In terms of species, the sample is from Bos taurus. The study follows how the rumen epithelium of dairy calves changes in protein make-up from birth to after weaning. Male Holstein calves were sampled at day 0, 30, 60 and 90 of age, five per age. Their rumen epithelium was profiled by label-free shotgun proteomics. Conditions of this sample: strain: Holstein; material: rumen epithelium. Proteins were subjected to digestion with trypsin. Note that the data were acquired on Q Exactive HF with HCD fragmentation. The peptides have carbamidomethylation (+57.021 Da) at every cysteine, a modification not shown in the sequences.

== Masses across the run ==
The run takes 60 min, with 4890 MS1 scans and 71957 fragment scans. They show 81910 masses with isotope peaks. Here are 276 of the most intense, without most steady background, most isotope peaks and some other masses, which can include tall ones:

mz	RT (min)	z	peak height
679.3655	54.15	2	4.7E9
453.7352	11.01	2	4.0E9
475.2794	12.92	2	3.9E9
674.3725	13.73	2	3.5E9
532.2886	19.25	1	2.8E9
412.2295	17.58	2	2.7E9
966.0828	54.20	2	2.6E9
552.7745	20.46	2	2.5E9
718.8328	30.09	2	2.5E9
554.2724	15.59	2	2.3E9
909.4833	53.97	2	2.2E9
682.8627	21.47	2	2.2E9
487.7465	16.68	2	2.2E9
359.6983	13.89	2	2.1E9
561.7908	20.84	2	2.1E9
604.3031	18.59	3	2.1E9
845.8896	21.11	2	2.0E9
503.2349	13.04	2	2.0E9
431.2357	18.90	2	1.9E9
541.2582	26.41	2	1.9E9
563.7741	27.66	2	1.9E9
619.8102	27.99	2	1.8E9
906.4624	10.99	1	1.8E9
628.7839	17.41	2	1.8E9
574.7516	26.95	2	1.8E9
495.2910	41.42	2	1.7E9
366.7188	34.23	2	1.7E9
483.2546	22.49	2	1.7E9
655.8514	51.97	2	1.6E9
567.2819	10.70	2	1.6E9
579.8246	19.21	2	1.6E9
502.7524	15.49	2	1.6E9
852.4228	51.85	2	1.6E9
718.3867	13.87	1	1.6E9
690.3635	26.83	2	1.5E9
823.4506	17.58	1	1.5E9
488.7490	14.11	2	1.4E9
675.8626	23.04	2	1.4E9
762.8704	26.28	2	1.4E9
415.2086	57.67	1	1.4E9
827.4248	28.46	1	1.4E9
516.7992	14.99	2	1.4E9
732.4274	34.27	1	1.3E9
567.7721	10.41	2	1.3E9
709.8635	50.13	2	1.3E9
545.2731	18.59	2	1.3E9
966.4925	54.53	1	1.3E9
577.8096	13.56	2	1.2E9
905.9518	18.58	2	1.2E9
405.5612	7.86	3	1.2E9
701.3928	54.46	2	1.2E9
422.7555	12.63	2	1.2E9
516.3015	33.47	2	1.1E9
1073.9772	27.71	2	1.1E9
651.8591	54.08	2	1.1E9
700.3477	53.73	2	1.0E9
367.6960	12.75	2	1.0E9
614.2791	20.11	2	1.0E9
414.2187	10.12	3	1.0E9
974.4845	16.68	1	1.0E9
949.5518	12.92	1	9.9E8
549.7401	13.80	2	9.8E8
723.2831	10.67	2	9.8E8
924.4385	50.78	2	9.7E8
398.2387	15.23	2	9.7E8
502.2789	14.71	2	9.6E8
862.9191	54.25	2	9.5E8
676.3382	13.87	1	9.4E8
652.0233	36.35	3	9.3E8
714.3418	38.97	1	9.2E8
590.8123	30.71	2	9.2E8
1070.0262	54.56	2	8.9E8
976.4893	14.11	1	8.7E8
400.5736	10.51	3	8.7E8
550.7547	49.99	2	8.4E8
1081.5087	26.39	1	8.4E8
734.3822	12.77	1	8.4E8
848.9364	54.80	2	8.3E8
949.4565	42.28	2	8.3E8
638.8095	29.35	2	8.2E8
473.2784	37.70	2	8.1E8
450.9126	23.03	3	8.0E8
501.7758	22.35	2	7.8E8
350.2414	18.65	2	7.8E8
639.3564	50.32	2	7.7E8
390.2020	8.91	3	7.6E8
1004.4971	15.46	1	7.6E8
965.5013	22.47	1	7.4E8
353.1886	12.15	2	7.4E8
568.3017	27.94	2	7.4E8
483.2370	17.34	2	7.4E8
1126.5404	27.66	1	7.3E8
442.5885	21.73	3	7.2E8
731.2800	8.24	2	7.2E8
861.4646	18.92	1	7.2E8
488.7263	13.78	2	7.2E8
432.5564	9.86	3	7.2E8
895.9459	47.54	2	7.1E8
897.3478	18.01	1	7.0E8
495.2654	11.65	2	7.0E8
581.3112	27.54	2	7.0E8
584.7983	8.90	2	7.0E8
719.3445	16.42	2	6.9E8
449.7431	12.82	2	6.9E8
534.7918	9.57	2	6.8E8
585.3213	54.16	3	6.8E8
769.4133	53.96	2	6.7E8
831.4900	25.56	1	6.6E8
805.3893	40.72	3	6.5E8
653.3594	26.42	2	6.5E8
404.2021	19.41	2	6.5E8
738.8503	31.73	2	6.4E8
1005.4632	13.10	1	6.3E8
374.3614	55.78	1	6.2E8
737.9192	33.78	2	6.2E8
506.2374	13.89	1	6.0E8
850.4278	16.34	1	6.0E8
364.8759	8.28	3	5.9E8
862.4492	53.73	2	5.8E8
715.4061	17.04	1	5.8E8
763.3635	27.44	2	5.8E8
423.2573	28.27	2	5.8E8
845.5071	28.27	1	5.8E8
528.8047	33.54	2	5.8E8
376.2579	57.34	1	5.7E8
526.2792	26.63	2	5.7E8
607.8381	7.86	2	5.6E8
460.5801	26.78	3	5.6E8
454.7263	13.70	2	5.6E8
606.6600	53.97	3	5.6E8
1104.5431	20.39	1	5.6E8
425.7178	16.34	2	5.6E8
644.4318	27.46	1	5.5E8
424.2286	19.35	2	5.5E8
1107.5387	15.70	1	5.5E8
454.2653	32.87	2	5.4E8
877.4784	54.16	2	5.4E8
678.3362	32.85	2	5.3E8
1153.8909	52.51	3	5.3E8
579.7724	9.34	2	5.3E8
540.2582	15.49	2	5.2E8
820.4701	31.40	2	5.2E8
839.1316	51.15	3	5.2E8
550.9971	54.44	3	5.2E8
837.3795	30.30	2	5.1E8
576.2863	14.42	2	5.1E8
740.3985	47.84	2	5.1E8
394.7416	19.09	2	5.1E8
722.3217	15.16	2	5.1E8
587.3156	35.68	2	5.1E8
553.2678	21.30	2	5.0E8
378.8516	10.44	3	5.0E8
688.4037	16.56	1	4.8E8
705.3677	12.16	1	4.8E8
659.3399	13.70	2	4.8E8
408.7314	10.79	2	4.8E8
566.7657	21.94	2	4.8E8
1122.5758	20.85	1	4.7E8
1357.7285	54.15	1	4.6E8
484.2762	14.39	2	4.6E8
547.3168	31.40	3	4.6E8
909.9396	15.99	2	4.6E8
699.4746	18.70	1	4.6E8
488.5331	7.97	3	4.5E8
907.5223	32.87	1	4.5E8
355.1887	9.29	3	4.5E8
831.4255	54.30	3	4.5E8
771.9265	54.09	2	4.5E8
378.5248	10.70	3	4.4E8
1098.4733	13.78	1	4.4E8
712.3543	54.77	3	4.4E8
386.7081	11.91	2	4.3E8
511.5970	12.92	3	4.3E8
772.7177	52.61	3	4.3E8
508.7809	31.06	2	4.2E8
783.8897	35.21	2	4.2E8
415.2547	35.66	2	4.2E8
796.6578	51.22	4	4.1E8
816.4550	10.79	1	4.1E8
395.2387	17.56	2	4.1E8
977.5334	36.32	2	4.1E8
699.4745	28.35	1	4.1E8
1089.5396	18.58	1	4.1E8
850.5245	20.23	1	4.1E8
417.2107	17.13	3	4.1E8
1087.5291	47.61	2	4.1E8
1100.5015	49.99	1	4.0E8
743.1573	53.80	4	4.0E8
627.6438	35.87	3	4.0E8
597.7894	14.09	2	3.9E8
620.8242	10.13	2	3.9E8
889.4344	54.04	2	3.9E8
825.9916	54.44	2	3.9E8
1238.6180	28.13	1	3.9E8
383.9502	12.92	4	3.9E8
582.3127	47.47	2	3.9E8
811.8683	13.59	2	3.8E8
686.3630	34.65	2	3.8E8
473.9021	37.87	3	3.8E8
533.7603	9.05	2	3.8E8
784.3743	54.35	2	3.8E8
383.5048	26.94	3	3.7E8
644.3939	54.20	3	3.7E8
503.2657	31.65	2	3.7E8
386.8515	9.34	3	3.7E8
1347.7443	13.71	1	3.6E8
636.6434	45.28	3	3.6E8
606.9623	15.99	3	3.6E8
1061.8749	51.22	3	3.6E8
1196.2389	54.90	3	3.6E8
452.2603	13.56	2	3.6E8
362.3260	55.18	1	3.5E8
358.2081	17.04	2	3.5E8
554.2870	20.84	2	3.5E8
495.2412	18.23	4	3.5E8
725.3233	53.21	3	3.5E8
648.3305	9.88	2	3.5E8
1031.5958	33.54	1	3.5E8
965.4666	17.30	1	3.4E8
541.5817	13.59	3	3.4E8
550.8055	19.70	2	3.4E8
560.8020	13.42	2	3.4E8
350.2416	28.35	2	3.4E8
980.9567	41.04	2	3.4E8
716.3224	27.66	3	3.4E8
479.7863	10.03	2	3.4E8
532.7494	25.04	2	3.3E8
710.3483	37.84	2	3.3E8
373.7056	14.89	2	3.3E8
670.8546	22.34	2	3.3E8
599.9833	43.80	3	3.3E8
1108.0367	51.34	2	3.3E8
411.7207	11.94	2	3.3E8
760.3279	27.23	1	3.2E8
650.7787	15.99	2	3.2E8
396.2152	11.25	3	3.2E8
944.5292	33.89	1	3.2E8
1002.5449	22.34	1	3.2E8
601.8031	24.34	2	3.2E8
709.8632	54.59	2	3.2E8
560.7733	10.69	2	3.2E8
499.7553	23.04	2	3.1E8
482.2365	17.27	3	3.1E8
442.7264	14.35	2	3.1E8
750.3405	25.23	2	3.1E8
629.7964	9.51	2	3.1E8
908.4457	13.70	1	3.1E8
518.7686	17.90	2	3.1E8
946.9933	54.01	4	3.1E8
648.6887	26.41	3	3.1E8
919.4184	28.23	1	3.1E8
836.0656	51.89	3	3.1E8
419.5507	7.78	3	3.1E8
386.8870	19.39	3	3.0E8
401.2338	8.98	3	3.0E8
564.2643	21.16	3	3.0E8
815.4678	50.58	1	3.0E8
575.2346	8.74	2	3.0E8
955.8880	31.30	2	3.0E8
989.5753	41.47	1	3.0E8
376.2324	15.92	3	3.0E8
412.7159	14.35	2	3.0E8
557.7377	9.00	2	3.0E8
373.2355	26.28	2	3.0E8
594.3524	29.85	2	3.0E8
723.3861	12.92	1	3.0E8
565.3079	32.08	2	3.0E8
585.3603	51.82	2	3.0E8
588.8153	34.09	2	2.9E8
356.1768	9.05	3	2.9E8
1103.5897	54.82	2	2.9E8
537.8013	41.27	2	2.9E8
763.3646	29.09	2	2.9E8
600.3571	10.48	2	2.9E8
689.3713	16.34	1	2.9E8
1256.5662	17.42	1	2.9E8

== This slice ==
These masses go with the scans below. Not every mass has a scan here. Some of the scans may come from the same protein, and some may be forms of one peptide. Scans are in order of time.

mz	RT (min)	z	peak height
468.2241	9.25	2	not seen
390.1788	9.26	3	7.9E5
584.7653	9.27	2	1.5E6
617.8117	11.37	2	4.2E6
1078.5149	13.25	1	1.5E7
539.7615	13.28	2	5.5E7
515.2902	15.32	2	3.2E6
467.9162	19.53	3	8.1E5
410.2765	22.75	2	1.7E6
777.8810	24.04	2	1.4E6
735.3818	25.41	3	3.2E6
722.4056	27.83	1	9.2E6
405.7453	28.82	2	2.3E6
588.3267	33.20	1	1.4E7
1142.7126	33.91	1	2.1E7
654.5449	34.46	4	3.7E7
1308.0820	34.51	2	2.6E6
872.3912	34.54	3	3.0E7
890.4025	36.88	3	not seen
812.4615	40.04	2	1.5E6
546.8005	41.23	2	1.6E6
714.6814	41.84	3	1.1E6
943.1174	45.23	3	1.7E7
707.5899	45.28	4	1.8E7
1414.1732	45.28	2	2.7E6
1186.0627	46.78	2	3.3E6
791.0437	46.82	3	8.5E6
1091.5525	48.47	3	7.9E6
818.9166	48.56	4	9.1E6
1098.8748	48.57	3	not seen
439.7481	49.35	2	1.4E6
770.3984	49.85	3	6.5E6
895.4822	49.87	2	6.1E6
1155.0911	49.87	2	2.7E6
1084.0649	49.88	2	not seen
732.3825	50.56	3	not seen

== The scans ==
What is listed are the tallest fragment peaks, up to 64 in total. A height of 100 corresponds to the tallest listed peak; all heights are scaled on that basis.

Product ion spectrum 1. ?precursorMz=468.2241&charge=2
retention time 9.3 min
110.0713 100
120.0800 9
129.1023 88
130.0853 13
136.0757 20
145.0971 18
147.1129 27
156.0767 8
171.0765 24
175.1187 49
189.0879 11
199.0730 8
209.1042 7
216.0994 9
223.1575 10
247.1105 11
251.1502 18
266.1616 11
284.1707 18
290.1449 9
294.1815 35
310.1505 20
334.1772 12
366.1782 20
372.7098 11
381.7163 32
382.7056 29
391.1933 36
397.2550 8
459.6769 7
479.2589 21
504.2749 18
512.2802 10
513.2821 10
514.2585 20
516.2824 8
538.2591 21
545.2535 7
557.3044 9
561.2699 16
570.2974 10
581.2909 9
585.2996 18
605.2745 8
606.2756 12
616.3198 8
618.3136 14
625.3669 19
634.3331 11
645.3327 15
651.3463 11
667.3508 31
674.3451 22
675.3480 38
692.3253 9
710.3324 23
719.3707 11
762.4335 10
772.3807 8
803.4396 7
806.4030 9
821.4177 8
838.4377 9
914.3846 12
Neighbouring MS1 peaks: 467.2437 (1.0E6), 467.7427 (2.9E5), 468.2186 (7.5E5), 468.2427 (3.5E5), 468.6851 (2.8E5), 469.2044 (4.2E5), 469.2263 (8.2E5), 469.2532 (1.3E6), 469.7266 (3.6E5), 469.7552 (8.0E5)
Candidate: ESTNITDR
Conf.: 90%
Peak labels:
- y1, 175.1187
- a2, 189.0879
- b2-H2O, 199.0730
- y2, 290.1449
- y3, 391.1933
- y4, 504.2749
- b5, 545.2535
- y5, 618.3136
- y6, 719.3707
- y7, 806.4030

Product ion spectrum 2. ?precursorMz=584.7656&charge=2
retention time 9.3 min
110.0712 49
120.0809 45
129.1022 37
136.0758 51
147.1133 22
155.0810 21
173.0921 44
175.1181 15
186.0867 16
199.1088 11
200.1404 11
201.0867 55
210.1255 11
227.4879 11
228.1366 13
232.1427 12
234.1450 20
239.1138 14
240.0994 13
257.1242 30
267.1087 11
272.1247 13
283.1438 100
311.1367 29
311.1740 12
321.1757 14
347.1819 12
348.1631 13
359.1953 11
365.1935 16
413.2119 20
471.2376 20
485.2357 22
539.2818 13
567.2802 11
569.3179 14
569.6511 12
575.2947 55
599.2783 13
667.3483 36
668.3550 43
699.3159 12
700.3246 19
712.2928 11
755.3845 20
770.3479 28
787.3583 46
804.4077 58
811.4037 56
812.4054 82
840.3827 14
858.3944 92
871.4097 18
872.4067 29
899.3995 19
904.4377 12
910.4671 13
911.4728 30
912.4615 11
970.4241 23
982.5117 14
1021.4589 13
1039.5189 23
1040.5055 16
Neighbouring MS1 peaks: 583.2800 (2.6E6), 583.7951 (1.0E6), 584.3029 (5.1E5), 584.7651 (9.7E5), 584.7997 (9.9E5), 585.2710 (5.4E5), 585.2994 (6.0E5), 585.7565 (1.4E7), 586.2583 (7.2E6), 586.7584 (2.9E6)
Candidate: FYASTGEHEK
Conf.: 99%
Peak labels:
- imm. H, 110.0712
- imm. F, 120.0809
- y1-H2O, 129.1022
- imm. Y, 136.0758
- y1, 147.1133
- a2, 283.1438
- b2, 311.1367
- y3, 413.2119
- y5, 599.2783
- y6, 700.3246
- y7, 787.3583
- y8-H2O, 840.3827
- y8, 858.3944
- y9, 1021.4589

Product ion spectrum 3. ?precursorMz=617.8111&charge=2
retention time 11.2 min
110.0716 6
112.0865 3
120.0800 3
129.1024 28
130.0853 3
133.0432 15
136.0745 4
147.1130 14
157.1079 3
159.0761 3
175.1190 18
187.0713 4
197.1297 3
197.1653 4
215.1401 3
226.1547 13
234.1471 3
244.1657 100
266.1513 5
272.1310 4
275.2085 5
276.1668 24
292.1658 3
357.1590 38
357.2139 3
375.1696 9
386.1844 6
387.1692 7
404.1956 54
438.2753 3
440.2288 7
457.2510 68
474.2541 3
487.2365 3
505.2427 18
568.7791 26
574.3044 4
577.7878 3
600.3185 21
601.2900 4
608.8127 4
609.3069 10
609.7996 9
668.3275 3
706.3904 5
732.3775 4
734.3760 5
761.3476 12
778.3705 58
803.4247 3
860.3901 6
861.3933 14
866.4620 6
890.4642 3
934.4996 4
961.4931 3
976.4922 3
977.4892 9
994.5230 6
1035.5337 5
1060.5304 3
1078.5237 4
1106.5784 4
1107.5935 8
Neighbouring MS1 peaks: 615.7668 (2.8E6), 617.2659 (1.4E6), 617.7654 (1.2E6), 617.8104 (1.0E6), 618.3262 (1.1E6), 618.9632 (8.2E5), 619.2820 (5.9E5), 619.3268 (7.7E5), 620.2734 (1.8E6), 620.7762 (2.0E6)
Candidate: RYIETDPANR
Conf.: 90%
Peak labels:
- imm. R-NH3, 112.0865
- imm. Y, 136.0745
- y1-H2O, 157.1079
- y1, 175.1190
- y2-NH3, 272.1310
- y4-NH3, 440.2288
- y4, 457.2510
- precursor-H2O++, 608.8127
- precursor-NH3++, 609.3069
- b6-NH3, 761.3476
- b6, 778.3705
- y9, 1078.5237

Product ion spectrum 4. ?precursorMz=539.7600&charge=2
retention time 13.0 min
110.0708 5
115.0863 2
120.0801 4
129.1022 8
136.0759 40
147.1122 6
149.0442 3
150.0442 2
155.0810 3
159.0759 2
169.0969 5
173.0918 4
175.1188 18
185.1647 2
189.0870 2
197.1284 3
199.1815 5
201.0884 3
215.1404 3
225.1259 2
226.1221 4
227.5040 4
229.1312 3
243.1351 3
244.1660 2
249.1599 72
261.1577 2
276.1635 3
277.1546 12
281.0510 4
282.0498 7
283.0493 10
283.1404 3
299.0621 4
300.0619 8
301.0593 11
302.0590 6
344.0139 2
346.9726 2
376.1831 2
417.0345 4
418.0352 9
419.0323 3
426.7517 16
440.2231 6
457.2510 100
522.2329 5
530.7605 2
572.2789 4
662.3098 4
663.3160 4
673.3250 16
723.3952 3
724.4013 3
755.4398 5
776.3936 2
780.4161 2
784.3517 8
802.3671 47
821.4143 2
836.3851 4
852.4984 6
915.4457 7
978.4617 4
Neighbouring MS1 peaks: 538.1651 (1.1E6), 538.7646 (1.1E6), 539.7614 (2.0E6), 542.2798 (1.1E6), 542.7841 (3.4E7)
Candidate: YIETDPANR
Conf.: 99%
Peak labels:
- imm. Y, 136.0759
- int(PA), 169.0969
- y1, 175.1188
- int(IE-CO), 215.1404
- y4++, 229.1312
- int(IE), 243.1351
- a2, 249.1599
- b2, 277.1546
- int(PAN), 283.1404
- y4-NH3, 440.2231
- y4, 457.2510
- precursor-H2O++, 530.7605
- y5, 572.2789
- y6, 673.3250
- y7-H2O, 784.3517
- y7, 802.3671
- y8, 915.4457

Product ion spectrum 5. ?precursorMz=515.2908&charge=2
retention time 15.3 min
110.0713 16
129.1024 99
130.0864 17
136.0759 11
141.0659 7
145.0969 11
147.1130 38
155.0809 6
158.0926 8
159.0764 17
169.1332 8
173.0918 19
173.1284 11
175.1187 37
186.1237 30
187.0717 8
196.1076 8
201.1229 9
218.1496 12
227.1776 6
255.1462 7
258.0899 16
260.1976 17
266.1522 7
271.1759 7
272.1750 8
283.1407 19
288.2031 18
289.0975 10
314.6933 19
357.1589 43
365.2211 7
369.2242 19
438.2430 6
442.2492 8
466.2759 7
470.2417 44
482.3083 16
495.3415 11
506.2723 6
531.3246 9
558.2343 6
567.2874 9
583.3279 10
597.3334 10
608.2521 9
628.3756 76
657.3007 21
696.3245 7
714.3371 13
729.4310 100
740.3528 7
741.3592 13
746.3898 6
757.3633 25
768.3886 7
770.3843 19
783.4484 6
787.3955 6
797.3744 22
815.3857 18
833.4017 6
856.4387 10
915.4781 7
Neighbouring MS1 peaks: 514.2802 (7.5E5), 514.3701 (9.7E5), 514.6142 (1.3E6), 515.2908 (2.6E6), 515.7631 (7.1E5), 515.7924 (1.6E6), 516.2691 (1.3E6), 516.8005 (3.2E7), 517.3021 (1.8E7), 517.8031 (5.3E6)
Candidate: DGKPCVIIK
Conf.: 99%
Peak labels:
- y1-H2O, 129.1024
- y1-NH3, 130.0864
- y1, 147.1130
- y2, 260.1976
- b3-H2O, 283.1407
- int(PCV), 357.1589
- y6++, 365.2211
- int(PCVI), 470.2417
- b5, 558.2343
- int(PCVII), 583.3279
- b6, 657.3007
- y6, 729.4310
- b7, 770.3843

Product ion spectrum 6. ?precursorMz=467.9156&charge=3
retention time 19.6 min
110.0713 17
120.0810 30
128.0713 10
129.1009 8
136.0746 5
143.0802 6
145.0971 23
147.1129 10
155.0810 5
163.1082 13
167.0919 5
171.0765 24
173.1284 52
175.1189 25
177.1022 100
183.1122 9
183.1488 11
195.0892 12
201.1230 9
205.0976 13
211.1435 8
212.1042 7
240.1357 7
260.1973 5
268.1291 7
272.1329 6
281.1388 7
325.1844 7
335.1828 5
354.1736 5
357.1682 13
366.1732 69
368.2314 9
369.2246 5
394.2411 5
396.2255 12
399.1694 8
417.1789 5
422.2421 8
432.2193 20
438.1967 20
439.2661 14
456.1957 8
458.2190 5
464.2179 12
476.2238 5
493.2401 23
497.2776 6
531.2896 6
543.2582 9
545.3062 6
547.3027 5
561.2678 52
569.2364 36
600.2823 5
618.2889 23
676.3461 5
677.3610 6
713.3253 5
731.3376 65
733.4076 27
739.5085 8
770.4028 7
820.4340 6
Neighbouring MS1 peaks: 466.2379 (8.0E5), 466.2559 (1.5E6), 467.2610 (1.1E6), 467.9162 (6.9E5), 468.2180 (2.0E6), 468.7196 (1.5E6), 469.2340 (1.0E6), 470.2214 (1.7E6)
Candidate: IRELEETVAGER
Conf.: 90%
Peak labels:
- y1, 175.1189
- y4, 432.2193
- y5, 531.2896
- b6, 770.4028

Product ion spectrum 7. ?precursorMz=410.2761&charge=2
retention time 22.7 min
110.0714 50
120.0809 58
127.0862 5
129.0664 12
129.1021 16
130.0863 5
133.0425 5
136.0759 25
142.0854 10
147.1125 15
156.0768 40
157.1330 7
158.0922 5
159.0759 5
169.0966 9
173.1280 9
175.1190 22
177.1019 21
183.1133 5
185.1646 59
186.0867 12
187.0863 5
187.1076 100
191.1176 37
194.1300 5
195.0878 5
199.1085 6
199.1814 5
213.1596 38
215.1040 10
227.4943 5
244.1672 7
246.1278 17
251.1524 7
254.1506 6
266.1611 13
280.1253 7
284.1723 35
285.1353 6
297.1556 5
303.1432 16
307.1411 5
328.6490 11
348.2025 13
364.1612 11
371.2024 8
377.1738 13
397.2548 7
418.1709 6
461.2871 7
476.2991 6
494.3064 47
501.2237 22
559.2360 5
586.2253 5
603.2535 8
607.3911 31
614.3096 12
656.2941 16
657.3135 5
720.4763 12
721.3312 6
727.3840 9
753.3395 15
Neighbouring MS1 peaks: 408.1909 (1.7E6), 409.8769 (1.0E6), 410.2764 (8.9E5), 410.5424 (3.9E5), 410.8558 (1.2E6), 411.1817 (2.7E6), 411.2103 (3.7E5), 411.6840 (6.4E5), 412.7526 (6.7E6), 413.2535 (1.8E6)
Candidate: VLLPLHK
Conf.: 99%
Peak labels:
- imm. H, 110.0714
- y1-H2O, 129.1021
- y1-NH3, 130.0863
- y1, 147.1125
- a2, 185.1646
- b2, 213.1596
- y2-H2O, 266.1611
- y2, 284.1723
- int(PLH), 348.2025
- y3, 397.2548
- int(LPLH), 461.2871
- y4-H2O, 476.2991
- y4, 494.3064
- y5, 607.3911
- y6, 720.4763

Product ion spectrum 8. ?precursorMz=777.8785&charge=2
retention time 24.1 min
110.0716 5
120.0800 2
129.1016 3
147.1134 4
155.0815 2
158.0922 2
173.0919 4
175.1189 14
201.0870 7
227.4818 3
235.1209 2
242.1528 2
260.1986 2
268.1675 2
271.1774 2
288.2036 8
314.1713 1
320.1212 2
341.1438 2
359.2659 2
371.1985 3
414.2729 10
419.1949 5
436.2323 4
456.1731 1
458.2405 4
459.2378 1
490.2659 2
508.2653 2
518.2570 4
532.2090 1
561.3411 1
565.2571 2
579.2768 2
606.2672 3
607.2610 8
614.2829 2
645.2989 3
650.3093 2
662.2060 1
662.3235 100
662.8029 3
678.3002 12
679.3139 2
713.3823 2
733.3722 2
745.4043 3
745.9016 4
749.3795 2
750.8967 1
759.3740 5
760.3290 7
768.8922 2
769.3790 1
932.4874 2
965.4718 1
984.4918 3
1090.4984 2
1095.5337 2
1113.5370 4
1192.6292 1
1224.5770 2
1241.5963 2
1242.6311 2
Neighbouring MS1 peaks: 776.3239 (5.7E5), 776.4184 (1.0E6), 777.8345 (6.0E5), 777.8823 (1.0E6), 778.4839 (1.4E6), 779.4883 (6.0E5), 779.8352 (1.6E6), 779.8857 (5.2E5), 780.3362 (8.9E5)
Candidate: AELQETDLFHHSK
Conf.: 90%
Peak labels:
- imm. H, 110.0716
- imm. F, 120.0800
- y1-H2O, 129.1016
- y1, 147.1134
- a2, 173.0919
- b2, 201.0870
- b3, 314.1713
- y4, 508.2653
- precursor-NH3++, 769.3790
- y8, 984.4918
- y9-H2O, 1095.5337
- y9, 1113.5370
- y10-NH3, 1224.5770
- y10, 1241.5963

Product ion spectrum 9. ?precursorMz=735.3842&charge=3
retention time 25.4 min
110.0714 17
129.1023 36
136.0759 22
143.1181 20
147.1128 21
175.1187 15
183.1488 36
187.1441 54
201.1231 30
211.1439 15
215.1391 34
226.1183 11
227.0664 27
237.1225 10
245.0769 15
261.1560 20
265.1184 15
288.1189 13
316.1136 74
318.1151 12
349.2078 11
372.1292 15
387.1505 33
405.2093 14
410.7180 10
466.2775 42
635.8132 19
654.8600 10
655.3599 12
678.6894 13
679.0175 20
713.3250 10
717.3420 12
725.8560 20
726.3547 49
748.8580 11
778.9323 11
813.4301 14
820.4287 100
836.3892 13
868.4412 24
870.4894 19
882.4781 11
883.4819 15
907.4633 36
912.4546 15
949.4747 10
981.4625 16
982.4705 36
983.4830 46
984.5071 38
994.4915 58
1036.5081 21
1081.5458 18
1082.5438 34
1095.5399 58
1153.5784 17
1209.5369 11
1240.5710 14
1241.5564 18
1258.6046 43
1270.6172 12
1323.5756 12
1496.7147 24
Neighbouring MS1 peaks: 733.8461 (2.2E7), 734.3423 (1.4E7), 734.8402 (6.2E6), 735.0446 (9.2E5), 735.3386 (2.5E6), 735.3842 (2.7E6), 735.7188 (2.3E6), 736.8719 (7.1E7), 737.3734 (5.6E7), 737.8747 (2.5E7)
Candidate: AVPIAQKPEPHSLSNDTLMR
Conf.: 90%
Peak labels:
- imm. H, 110.0714
- a2, 143.1181
- y1, 175.1187
- y11++, 635.8132
- y18+++, 678.6894
- y18+++ 13C, 679.0175
- y13++, 748.8580
- y7, 836.3892
- y16++, 912.4546
- y8, 949.4747
- y9, 1036.5081
- y11, 1270.6172
- y13, 1496.7147

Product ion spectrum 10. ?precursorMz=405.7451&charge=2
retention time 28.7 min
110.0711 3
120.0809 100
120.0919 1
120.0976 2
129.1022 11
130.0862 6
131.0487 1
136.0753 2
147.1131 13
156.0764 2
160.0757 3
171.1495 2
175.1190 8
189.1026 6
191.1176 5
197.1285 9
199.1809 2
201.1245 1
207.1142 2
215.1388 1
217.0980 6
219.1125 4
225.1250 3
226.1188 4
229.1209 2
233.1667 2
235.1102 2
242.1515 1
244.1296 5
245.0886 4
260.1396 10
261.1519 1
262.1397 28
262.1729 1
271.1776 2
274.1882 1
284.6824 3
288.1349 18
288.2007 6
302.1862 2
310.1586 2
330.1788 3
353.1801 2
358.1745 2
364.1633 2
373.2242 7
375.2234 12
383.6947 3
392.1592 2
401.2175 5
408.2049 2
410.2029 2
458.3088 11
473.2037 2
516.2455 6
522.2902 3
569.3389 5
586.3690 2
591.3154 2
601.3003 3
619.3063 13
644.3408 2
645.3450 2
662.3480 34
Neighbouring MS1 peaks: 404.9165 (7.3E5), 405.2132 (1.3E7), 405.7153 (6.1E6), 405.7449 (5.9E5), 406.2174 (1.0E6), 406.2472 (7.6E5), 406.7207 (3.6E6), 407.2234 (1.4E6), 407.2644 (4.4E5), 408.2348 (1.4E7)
Candidate: [Gln->pyro-Glu]-QLQGLLR
Conf.: 45%
Next best: [Gln->pyro-Glu]-QIQGLLR, probability 45%
Peak labels (best match):
- y1, 175.1190
- a2, 197.1285
- b2-H2O, 207.1142
- b2, 225.1250
- y2-NH3, 271.1776
- y2, 288.2007
- b3, 353.1801
- b4, 410.2029
- y4, 458.3088
- y5-NH3, 569.3389
- y5, 586.3690

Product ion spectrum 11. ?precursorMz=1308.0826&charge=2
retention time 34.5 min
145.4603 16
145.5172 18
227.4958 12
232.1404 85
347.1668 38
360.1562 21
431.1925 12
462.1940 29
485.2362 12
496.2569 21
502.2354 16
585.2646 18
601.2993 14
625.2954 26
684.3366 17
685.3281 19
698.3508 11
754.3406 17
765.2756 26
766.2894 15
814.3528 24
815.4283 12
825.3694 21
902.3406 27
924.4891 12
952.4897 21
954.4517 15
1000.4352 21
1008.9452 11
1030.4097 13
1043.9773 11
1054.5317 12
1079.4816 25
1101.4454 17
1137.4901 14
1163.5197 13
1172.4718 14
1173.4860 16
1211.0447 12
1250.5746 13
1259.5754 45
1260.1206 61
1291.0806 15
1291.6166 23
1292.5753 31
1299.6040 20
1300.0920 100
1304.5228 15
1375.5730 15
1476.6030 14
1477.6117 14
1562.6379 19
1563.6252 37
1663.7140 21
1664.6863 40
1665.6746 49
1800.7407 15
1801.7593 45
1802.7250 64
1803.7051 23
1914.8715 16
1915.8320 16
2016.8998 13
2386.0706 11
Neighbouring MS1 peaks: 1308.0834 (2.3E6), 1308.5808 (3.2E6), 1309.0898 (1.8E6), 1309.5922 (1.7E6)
Candidate: VPFDAATLHTSTAMAAQHGMDDDGR
Conf.: 99%
Peak labels:
- y2, 232.1404
- y3, 347.1668
- int(PFD), 360.1562
- int(PFDA), 431.1925
- y4, 462.1940
- b6, 601.2993
- b7-H2O, 684.3366
- y7, 765.2756
- b8, 815.4283
- y8, 902.3406
- a9, 924.4891
- b9, 952.4897
- b19++, 954.4517
- y9, 1030.4097
- y10, 1101.4454
- y11, 1172.4718
- y15, 1562.6379
- y17, 1800.7407

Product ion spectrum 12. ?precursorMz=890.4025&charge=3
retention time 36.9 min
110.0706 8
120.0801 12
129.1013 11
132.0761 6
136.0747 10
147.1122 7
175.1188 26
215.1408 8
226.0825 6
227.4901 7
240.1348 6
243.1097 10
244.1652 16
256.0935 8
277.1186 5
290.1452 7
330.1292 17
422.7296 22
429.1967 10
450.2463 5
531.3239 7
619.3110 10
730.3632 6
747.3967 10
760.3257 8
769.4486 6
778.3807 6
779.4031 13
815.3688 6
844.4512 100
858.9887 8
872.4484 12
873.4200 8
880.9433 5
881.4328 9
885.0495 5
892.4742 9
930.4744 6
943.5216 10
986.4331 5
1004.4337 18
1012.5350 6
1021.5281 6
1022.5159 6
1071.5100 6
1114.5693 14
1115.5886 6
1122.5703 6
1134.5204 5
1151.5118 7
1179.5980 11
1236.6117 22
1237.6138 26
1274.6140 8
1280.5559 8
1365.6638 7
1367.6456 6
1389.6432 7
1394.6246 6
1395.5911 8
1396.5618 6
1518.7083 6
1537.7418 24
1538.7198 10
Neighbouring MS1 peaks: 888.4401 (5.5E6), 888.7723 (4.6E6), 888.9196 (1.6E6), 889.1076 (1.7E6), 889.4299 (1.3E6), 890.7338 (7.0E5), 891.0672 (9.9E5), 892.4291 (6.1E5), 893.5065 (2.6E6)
Candidate: DSAQKDDMIFEDCGNVPSELKDR
Conf.: 99%
Peak labels:
- imm. F, 120.0801
- y1, 175.1188
- b3-H2O, 256.0935
- int(FE), 277.1186
- y2, 290.1452
- y7++, 422.7296
- y4, 531.3239
- y6-NH3, 730.3632
- y6, 747.3967
- y7, 844.4512
- y8, 943.5216
- b9-H2O, 986.4331
- b9, 1004.4337
- y19++, 1134.5204
- b10, 1151.5118
- y11, 1274.6140
- b11, 1280.5559
- y12, 1389.6432

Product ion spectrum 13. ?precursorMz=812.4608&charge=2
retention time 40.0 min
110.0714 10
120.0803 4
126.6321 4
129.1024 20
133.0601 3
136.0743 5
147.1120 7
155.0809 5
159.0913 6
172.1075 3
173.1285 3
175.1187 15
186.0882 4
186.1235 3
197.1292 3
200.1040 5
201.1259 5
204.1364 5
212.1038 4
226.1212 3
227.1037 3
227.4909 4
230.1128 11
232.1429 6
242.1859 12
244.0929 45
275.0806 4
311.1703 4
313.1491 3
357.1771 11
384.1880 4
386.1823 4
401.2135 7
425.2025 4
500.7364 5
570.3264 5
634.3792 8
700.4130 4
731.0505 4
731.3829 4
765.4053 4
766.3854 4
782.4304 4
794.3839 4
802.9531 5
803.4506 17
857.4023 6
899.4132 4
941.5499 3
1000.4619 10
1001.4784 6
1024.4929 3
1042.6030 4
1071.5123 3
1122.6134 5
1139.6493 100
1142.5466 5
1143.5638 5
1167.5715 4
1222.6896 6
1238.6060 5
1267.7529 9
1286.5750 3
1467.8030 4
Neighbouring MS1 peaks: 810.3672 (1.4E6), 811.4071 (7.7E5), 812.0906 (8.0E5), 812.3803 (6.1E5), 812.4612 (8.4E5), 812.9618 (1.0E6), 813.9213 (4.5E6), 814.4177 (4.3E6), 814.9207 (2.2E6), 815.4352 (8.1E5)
Candidate: DQLKPTQLLQNVAR
Conf.: 99%
Peak labels:
- y1, 175.1187
- int(TQ-H2O), 212.1038
- int(TQ), 230.1128
- int(LK), 242.1859
- b2, 244.0929
- b3, 357.1771
- y10++, 570.3264
- y11++, 634.3792
- y6, 700.4130
- precursor-H2O++, 803.4506
- y8, 941.5499
- y9, 1042.6030
- y10-NH3, 1122.6134
- y10, 1139.6493
- y11, 1267.7529

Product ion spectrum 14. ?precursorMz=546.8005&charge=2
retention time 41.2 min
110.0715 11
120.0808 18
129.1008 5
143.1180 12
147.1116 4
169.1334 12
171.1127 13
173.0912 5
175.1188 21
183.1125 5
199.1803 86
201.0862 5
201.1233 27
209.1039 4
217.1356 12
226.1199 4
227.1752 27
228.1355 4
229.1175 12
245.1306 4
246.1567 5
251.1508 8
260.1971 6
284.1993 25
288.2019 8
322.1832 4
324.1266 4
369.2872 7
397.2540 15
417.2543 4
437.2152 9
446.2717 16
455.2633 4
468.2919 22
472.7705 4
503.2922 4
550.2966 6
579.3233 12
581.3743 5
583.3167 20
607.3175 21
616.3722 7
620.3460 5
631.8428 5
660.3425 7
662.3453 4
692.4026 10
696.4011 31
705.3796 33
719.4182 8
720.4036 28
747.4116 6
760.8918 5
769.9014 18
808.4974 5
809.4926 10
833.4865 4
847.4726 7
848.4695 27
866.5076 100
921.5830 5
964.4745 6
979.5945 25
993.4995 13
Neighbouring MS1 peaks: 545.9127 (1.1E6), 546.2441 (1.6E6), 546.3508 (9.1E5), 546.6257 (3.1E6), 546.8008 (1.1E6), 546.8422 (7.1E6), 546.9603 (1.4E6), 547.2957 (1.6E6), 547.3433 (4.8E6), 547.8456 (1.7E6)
Candidate: LMTMLQSIR
Conf.: 90%
Peak labels:
- y1, 175.1188
- a2, 217.1356
- b2, 245.1306
- y2, 288.2019
- y4, 503.2922
- y5, 616.3722
- y6, 747.4116
- y7, 848.4695
Likely co-fragmented peptide: ILGLLDAHLK, charge 2, m/z 546.84; its peaks: y1 147.1116, b2 227.1752, y2 260.1971, y3 397.2540, y4 468.2919, y5 583.3167, y6 696.4011, b8 833.4865, y8 866.5076, y9 979.5945

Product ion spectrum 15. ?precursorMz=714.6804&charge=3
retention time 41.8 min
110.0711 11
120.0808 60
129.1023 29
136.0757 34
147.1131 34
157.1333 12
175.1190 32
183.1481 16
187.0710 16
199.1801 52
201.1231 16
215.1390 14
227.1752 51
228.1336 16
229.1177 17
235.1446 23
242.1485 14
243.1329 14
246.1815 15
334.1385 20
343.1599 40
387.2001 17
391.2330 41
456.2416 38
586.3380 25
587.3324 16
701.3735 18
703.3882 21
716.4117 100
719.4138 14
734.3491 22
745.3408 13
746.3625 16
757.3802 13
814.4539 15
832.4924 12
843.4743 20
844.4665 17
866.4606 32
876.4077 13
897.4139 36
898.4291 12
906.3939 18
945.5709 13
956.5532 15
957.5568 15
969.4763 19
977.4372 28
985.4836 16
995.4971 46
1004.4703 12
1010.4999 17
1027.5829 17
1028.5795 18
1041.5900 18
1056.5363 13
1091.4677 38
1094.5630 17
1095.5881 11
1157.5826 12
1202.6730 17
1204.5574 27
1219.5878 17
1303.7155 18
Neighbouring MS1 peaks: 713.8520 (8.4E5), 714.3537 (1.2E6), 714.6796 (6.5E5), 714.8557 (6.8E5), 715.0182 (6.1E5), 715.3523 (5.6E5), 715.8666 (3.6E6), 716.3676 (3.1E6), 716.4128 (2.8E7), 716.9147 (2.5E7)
Candidate: LQKEEEVEFLYNENMVK
Conf.: 99%
Peak labels:
- imm. F, 120.0808
- y1-H2O, 129.1023
- imm. Y, 136.0757
- y1, 147.1131
- b2, 242.1485
- y2, 246.1815
- y6, 734.3491
- b6, 757.3802
- y7, 897.4139
- b8, 985.4836
- y8, 1010.4999

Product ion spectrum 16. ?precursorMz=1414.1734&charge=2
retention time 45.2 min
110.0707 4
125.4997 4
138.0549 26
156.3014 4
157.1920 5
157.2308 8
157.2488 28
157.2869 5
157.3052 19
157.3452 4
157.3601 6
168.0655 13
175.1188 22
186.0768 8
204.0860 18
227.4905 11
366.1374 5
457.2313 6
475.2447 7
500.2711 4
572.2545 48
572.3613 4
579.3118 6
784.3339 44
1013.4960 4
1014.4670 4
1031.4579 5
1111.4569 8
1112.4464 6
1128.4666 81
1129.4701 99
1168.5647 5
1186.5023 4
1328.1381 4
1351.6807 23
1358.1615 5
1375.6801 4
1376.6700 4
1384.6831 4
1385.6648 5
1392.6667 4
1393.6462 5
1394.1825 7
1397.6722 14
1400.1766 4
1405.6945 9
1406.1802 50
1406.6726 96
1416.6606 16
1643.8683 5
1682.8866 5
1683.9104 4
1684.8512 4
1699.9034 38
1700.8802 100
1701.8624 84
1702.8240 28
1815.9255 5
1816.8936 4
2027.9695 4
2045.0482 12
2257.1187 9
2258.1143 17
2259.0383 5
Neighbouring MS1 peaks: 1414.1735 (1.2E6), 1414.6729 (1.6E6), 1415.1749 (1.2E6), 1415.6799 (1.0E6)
Candidate: NWRDPDQTDGPGLSYLSSHIANVER
Conf.: 90%
Peak labels:
- imm. H, 110.0707
- y1, 175.1188
- b3, 457.2313
- b4, 572.2545
- b6, 784.3339
- y19-H2O++, 1013.4960
- b9-NH3, 1111.4569
- b9, 1128.4666
- b9 13C, 1129.4701
- y12, 1375.6801

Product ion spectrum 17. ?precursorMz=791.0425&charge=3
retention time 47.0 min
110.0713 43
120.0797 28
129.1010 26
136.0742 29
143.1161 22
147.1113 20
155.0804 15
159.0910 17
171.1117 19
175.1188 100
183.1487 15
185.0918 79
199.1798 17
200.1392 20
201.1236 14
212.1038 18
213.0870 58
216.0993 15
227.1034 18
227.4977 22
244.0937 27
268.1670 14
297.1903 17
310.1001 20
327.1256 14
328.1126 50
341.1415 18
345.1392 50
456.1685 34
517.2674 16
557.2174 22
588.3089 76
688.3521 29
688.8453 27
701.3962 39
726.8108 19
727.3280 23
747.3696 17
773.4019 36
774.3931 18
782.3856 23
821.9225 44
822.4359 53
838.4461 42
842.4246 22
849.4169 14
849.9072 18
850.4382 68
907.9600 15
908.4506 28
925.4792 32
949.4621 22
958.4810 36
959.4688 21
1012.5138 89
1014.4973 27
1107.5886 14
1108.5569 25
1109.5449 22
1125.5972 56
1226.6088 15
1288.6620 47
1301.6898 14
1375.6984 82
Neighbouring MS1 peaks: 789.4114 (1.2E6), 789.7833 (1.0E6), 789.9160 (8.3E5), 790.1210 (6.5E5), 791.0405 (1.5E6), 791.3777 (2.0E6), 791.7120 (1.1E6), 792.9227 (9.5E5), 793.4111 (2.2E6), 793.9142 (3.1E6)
Against scan 16, the neutral mass is about 456.23 Da lighter. Shared peaks include that scan's y1 and y12. Shifted by that mass: that scan's b6 to 328.1126 (b3 here).
Candidate: DPDQTDGPGLSYLSSHIANVER
Conf.: 99%
Peak labels:
- imm. H, 110.0713
- imm. Y, 136.0742
- int(GL-CO), 143.1161
- int(GP), 155.0804
- int(GL), 171.1117
- y1, 175.1188
- a2, 185.0918
- int(LS), 201.1236
- int(GPG), 212.1038
- b2, 213.0870
- int(DQ-CO), 216.0993
- int(DQ), 244.0937
- int(PGL), 268.1670
- b3-H2O, 310.1001
- b3, 328.1126
- int(PDQ), 341.1415
- int(DQT), 345.1392
- b4, 456.1685
- y4, 517.2674
- b5, 557.2174
- y5, 588.3089
- y12++, 688.3521
- y6, 701.3962
- y14++, 773.4019
- y15++, 821.9225
- y7, 838.4461
- y16++, 850.4382
- y17++, 907.9600
- y8-NH3, 908.4506
- y8, 925.4792
- y18-H2O++, 949.4621
- y18++, 958.4810
- y9, 1012.5138
- y10-H2O, 1107.5886
- y10-NH3, 1108.5569
- y10, 1125.5972
- y11, 1288.6620
- y12, 1375.6984

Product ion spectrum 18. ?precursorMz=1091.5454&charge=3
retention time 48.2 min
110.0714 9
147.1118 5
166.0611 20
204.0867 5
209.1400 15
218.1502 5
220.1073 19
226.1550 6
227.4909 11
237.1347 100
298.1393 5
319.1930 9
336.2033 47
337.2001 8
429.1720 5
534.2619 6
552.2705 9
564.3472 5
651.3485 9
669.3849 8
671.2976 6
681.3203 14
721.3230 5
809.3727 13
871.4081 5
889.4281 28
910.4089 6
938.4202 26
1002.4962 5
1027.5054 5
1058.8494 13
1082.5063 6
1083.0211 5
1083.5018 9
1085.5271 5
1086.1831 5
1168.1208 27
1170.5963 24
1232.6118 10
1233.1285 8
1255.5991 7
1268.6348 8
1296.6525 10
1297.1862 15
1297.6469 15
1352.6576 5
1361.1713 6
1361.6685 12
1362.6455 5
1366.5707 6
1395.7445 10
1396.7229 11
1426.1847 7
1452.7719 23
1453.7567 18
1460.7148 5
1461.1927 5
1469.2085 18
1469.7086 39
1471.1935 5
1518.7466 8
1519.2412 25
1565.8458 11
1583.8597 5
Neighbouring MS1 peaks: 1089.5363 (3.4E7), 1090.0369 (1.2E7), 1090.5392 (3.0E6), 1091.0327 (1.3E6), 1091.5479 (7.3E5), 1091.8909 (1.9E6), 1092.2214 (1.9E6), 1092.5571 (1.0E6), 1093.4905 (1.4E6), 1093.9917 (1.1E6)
Candidate: VHVSEEGAEPEAMLEVLGPKPALPAGTEDTAK
Conf.: 99%
Peak labels:
- imm. H, 110.0714
- y1, 147.1118
- a2, 209.1400
- y2, 218.1502
- int(PK), 226.1550
- b2, 237.1347
- int(AEP), 298.1393
- y3, 319.1930
- b3, 336.2033
- b5-H2O, 534.2619
- b5, 552.2705
- int(PEAMLE), 671.2976
- b6, 681.3203
- y7, 721.3230
- b8, 809.3727
- y9-H2O, 871.4081
- y9, 889.4281
- b9, 938.4202
- y10, 1002.4962
- precursor-H2O+++, 1085.5271
- y23++, 1168.1208
- y12, 1170.5963
- y24++, 1232.6118
- y26++, 1296.6525
- y27-NH3++, 1352.6576
- y27++, 1361.1713
- y27++ 13C, 1361.6685
- b13, 1366.5707
- y14, 1395.7445
- y15, 1452.7719
- y29-NH3++, 1460.7148
- y29++, 1469.2085
- y29++ 13C, 1469.7086
- y30++, 1518.7466
- b30-H2O++, 1519.2412
- y16, 1565.8458

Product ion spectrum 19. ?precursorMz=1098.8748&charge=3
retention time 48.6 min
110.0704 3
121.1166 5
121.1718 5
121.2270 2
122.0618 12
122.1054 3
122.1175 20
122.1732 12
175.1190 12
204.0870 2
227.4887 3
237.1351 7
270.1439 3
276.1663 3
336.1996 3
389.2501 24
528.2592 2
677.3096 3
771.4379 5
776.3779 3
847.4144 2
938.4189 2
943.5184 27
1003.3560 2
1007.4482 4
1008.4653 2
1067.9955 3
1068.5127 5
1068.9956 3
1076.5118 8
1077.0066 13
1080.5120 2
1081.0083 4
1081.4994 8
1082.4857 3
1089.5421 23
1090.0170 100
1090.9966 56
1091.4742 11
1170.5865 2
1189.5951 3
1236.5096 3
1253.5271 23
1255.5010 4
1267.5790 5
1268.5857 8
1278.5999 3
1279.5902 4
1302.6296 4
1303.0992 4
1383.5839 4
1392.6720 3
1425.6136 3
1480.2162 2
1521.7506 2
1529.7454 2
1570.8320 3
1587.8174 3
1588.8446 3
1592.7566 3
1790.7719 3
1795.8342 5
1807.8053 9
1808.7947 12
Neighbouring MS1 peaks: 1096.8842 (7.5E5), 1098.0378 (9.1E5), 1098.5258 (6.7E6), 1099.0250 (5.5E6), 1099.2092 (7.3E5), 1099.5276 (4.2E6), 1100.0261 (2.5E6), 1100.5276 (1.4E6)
Candidate: VHVSEEGAEPEAMLEVLGPKPALPAGTEDTAK plus a sodium ion in place of a proton (+21.982 Da), site not determined
Conf.: 30%
Peak labels:
- imm. H, 110.0704
- b2, 237.1351
- b3, 336.1996
- b9, 938.4189
- y10-NH3, 1007.4482
- y23-NH3++, 1170.5865
- y29++, 1480.2162
- y30++, 1529.7454
- y16-NH3, 1570.8320
- y16, 1587.8174

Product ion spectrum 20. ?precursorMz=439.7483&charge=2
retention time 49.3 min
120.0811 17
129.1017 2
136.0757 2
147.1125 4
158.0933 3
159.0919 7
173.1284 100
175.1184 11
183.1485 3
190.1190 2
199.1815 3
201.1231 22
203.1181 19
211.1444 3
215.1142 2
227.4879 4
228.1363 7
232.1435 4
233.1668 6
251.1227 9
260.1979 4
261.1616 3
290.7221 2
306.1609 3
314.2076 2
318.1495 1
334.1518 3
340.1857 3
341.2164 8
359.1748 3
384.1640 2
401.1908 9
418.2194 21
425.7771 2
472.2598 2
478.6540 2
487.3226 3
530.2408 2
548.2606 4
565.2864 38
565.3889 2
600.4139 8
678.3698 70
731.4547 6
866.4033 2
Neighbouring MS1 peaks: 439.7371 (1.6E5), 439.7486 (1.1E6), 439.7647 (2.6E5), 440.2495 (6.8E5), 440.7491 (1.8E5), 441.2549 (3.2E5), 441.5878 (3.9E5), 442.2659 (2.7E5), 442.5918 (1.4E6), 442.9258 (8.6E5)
Candidate: SILFWGR
Conf.: 98%
Peak labels:
- imm. F, 120.0811
- y1-NH3, 158.0933
- imm. W, 159.0919
- a2, 173.1284
- y1, 175.1184
- b2, 201.1231
- y2-NH3, 215.1142
- y2, 232.1435
- int(LF-CO), 233.1668
- int(LF), 261.1616
- int(FW-CO), 306.1609
- b3, 314.2076
- int(FW), 334.1518
- y3-NH3, 401.1908
- y3, 418.2194
- y4-NH3, 548.2606
- y4, 565.2864
- y5, 678.3698

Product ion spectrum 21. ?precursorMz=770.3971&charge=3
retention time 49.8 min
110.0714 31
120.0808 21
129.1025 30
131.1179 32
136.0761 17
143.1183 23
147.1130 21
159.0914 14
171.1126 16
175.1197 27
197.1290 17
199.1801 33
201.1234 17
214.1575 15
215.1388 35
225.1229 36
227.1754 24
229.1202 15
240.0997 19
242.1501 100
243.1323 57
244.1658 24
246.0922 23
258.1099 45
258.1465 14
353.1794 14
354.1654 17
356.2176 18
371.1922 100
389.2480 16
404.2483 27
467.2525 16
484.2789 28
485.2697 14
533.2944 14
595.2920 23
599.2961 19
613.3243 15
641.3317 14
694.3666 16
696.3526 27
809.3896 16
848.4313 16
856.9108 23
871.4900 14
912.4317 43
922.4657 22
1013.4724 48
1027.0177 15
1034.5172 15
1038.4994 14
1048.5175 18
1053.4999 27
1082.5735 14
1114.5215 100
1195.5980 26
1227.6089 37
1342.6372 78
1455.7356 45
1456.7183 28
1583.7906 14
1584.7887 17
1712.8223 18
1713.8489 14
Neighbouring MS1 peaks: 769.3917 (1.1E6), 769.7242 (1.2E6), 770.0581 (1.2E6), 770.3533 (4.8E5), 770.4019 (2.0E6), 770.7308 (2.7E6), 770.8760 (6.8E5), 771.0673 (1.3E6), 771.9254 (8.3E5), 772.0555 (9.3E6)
Candidate: IQEIIEQLDITTSEYEKEK
Conf.: 99%
Peak labels:
- y1-H2O, 129.1025
- imm. Y, 136.0761
- y1, 147.1130
- int(IT-H2O), 197.1290
- int(II-CO), 199.1801
- int(LD-CO), 201.1234
- a2, 214.1575
- int(IT), 215.1388
- b2-NH3, 225.1229
- int(II), 227.1754
- int(LD), 229.1202
- int(QE-H2O), 240.0997
- b2, 242.1501
- int(EI), 243.1323
- int(QE), 258.1099
- y2-H2O, 258.1465
- b3-H2O, 353.1794
- b3-NH3, 354.1654
- int(EII), 356.2176
- b3, 371.1922
- y3, 404.2483
- b4-NH3, 467.2525
- b4, 484.2789
- y4, 533.2944
- y5, 696.3526
- y14++, 856.9108
- y7, 912.4317
- y8, 1013.4724
- y17++, 1034.5172
- b9, 1082.5735
- y9, 1114.5215
- y10, 1227.6089
- y11, 1342.6372
- y12, 1455.7356
- y13, 1583.7906
- y13 13C, 1584.7887
- y14, 1712.8223

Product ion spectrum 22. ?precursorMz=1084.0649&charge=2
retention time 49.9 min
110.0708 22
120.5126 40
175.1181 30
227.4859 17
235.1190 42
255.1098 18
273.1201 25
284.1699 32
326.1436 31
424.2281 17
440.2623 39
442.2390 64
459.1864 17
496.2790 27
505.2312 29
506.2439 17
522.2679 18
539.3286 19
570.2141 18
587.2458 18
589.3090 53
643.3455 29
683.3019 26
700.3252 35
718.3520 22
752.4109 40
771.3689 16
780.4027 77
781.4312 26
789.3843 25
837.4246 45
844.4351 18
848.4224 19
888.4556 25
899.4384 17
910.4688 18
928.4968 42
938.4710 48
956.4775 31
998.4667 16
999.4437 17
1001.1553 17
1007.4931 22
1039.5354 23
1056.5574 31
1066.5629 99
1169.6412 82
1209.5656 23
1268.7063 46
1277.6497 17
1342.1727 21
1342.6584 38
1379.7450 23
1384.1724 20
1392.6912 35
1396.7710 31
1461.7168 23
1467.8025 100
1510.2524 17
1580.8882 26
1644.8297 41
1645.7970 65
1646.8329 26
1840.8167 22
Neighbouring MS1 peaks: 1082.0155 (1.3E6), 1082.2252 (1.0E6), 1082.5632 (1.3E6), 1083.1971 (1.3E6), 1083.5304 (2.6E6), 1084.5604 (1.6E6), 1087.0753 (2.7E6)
Candidate: GNTADQIAQVLQFNQVGVHK
Conf.: 99%
Peak labels:
- imm. H, 110.0708
- b3-H2O, 255.1098
- b3, 273.1201
- y2, 284.1699
- b4-H2O, 326.1436
- y4, 440.2623
- b5, 459.1864
- y5, 539.3286
- b6-NH3, 570.2141
- b6, 587.2458
- b7-NH3, 683.3019
- b7, 700.3252
- b8, 771.3689
- y7, 781.4312
- y8, 928.4968
- y9-NH3, 1039.5354
- y9, 1056.5574
- y10, 1169.6412
- y11, 1268.7063
- y12-NH3, 1379.7450
- y12, 1396.7710
- y13, 1467.8025
- y14, 1580.8882

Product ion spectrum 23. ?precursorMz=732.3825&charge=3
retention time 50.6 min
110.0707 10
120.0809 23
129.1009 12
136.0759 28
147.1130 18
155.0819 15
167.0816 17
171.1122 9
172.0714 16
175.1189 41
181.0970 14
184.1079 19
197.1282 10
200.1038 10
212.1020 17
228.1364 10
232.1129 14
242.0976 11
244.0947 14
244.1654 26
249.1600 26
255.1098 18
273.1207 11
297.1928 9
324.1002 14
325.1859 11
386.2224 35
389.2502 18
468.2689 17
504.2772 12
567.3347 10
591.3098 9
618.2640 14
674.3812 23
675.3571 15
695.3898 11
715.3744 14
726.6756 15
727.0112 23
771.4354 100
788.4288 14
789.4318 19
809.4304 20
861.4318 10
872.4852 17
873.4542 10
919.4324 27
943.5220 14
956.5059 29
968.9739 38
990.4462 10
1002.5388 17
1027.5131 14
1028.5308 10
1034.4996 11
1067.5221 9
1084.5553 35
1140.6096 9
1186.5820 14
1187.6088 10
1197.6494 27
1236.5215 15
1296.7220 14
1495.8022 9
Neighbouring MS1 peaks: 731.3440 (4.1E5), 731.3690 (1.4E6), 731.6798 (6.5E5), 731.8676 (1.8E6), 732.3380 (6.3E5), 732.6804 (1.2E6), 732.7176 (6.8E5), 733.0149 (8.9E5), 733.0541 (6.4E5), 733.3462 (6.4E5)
Candidate: GNTADQIAQVLQFNQVGVHR
Conf.: 99%
Peak labels:
- imm. H, 110.0707
- imm. F, 120.0809
- b2, 172.0714
- y1, 175.1189
- b3-H2O, 255.1098
- b3, 273.1207
- y4, 468.2689
- y5, 567.3347
- y18+++, 675.3571
- y6, 695.3898
- y7, 809.4304
- y8, 956.5059
- y9-NH3, 1067.5221
- y9, 1084.5553
- y10, 1197.6494
- y11, 1296.7220
- y13, 1495.8022

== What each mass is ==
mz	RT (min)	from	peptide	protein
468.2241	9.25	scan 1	ESTNITDR	IARS1
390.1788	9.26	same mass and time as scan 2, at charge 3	FYASTGEHEK	MYOF
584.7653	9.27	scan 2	FYASTGEHEK	MYOF
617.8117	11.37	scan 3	RYIETDPANR	GSN
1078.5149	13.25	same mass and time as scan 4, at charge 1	YIETDPANR	GSN
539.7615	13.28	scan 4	YIETDPANR	GSN
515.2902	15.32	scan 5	DGKPCVIIK	ATP1B1
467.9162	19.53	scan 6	IRELEETVAGER	LMNB2
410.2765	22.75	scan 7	VLLPLHK	PPP2R5D
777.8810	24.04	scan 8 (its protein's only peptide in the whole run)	AELQETDLFHHSK	PLOD1 (rests on one peptide)
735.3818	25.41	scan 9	AVPIAQKPEPHSLSNDTLMR	DIABLO
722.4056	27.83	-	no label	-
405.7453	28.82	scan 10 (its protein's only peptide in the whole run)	[Gln->pyro-Glu]-QLQGLLR (I or L uncertain)	RSAD1 (rests on one peptide)
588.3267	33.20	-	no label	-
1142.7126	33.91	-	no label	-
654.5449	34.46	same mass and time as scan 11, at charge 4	VPFDAATLHTSTAMAAQHGMDDDGR	GSN
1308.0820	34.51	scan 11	VPFDAATLHTSTAMAAQHGMDDDGR	GSN
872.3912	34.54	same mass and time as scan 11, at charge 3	VPFDAATLHTSTAMAAQHGMDDDGR	GSN
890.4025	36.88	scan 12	DSAQKDDMIFEDCGNVPSELKDR	ATP1B1
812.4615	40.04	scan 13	DQLKPTQLLQNVAR	MYOF
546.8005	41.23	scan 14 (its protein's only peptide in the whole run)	LMTMLQSIR	B4GALNT2 (rests on one peptide)
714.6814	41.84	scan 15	LQKEEEVEFLYNENMVK	IARS1
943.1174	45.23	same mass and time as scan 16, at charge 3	NWRDPDQTDGPGLSYLSSHIANVER	GSN
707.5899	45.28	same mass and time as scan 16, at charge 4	NWRDPDQTDGPGLSYLSSHIANVER	GSN
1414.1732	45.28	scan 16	NWRDPDQTDGPGLSYLSSHIANVER	GSN
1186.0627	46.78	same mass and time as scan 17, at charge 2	DPDQTDGPGLSYLSSHIANVER	GSN
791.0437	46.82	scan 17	DPDQTDGPGLSYLSSHIANVER	GSN
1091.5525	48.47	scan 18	VHVSEEGAEPEAMLEVLGPKPALPAGTEDTAK	GSN
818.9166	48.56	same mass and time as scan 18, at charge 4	VHVSEEGAEPEAMLEVLGPKPALPAGTEDTAK	GSN
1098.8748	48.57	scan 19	VHVSEEGAEPEAMLEVLGPKPALPAGTEDTAK + a sodium ion in place of a proton (+21.982 Da) (site open) (only a guess)	GSN, if the peptide is right
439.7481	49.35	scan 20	SILFWGR	Uncharacterized protein (F1MG91)
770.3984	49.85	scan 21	IQEIIEQLDITTSEYEKEK	HSPD1
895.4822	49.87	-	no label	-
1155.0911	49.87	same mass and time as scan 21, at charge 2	IQEIIEQLDITTSEYEKEK	HSPD1
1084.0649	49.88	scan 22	GNTADQIAQVLQFNQVGVHK	Uncharacterized protein (F1MG91)
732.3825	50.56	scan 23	GNTADQIAQVLQFNQVGVHR	a variant or close relative of Uncharacterized protein (F1MG91)

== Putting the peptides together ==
- Scans 1 and 15: 2 peptides of Isoleucine--tRNA ligase, cytoplasmic (IARS1, A0AAA9TK25). These scans cover residues 686-710 of its 1278 residues.
- Scans 2 and 13: 2 peptides of Myoferlin (MYOF, F1N3I4). These scans cover residues 1438-1447 and 1650-1663 of its 2045 residues.
- Scans 3, 4, 11, 16, 17 and 18: 6 peptides of Gelsolin (GSN, Q3SX14). These scans cover residues 207-238, 344-393 and 678-687 of its 731 residues. Scan 19 may belong here too.
- Scans 5 and 12: 2 peptides of Sodium/potassium-transporting ATPase subunit beta (ATP1B1, G3MWR4). These scans cover residues 114-136 and 171-179 of its 303 residues.
- Scans 20, 22 and 23: 3 peptides of Uncharacterized protein (LOC281376, F1MG91) or of its close relatives.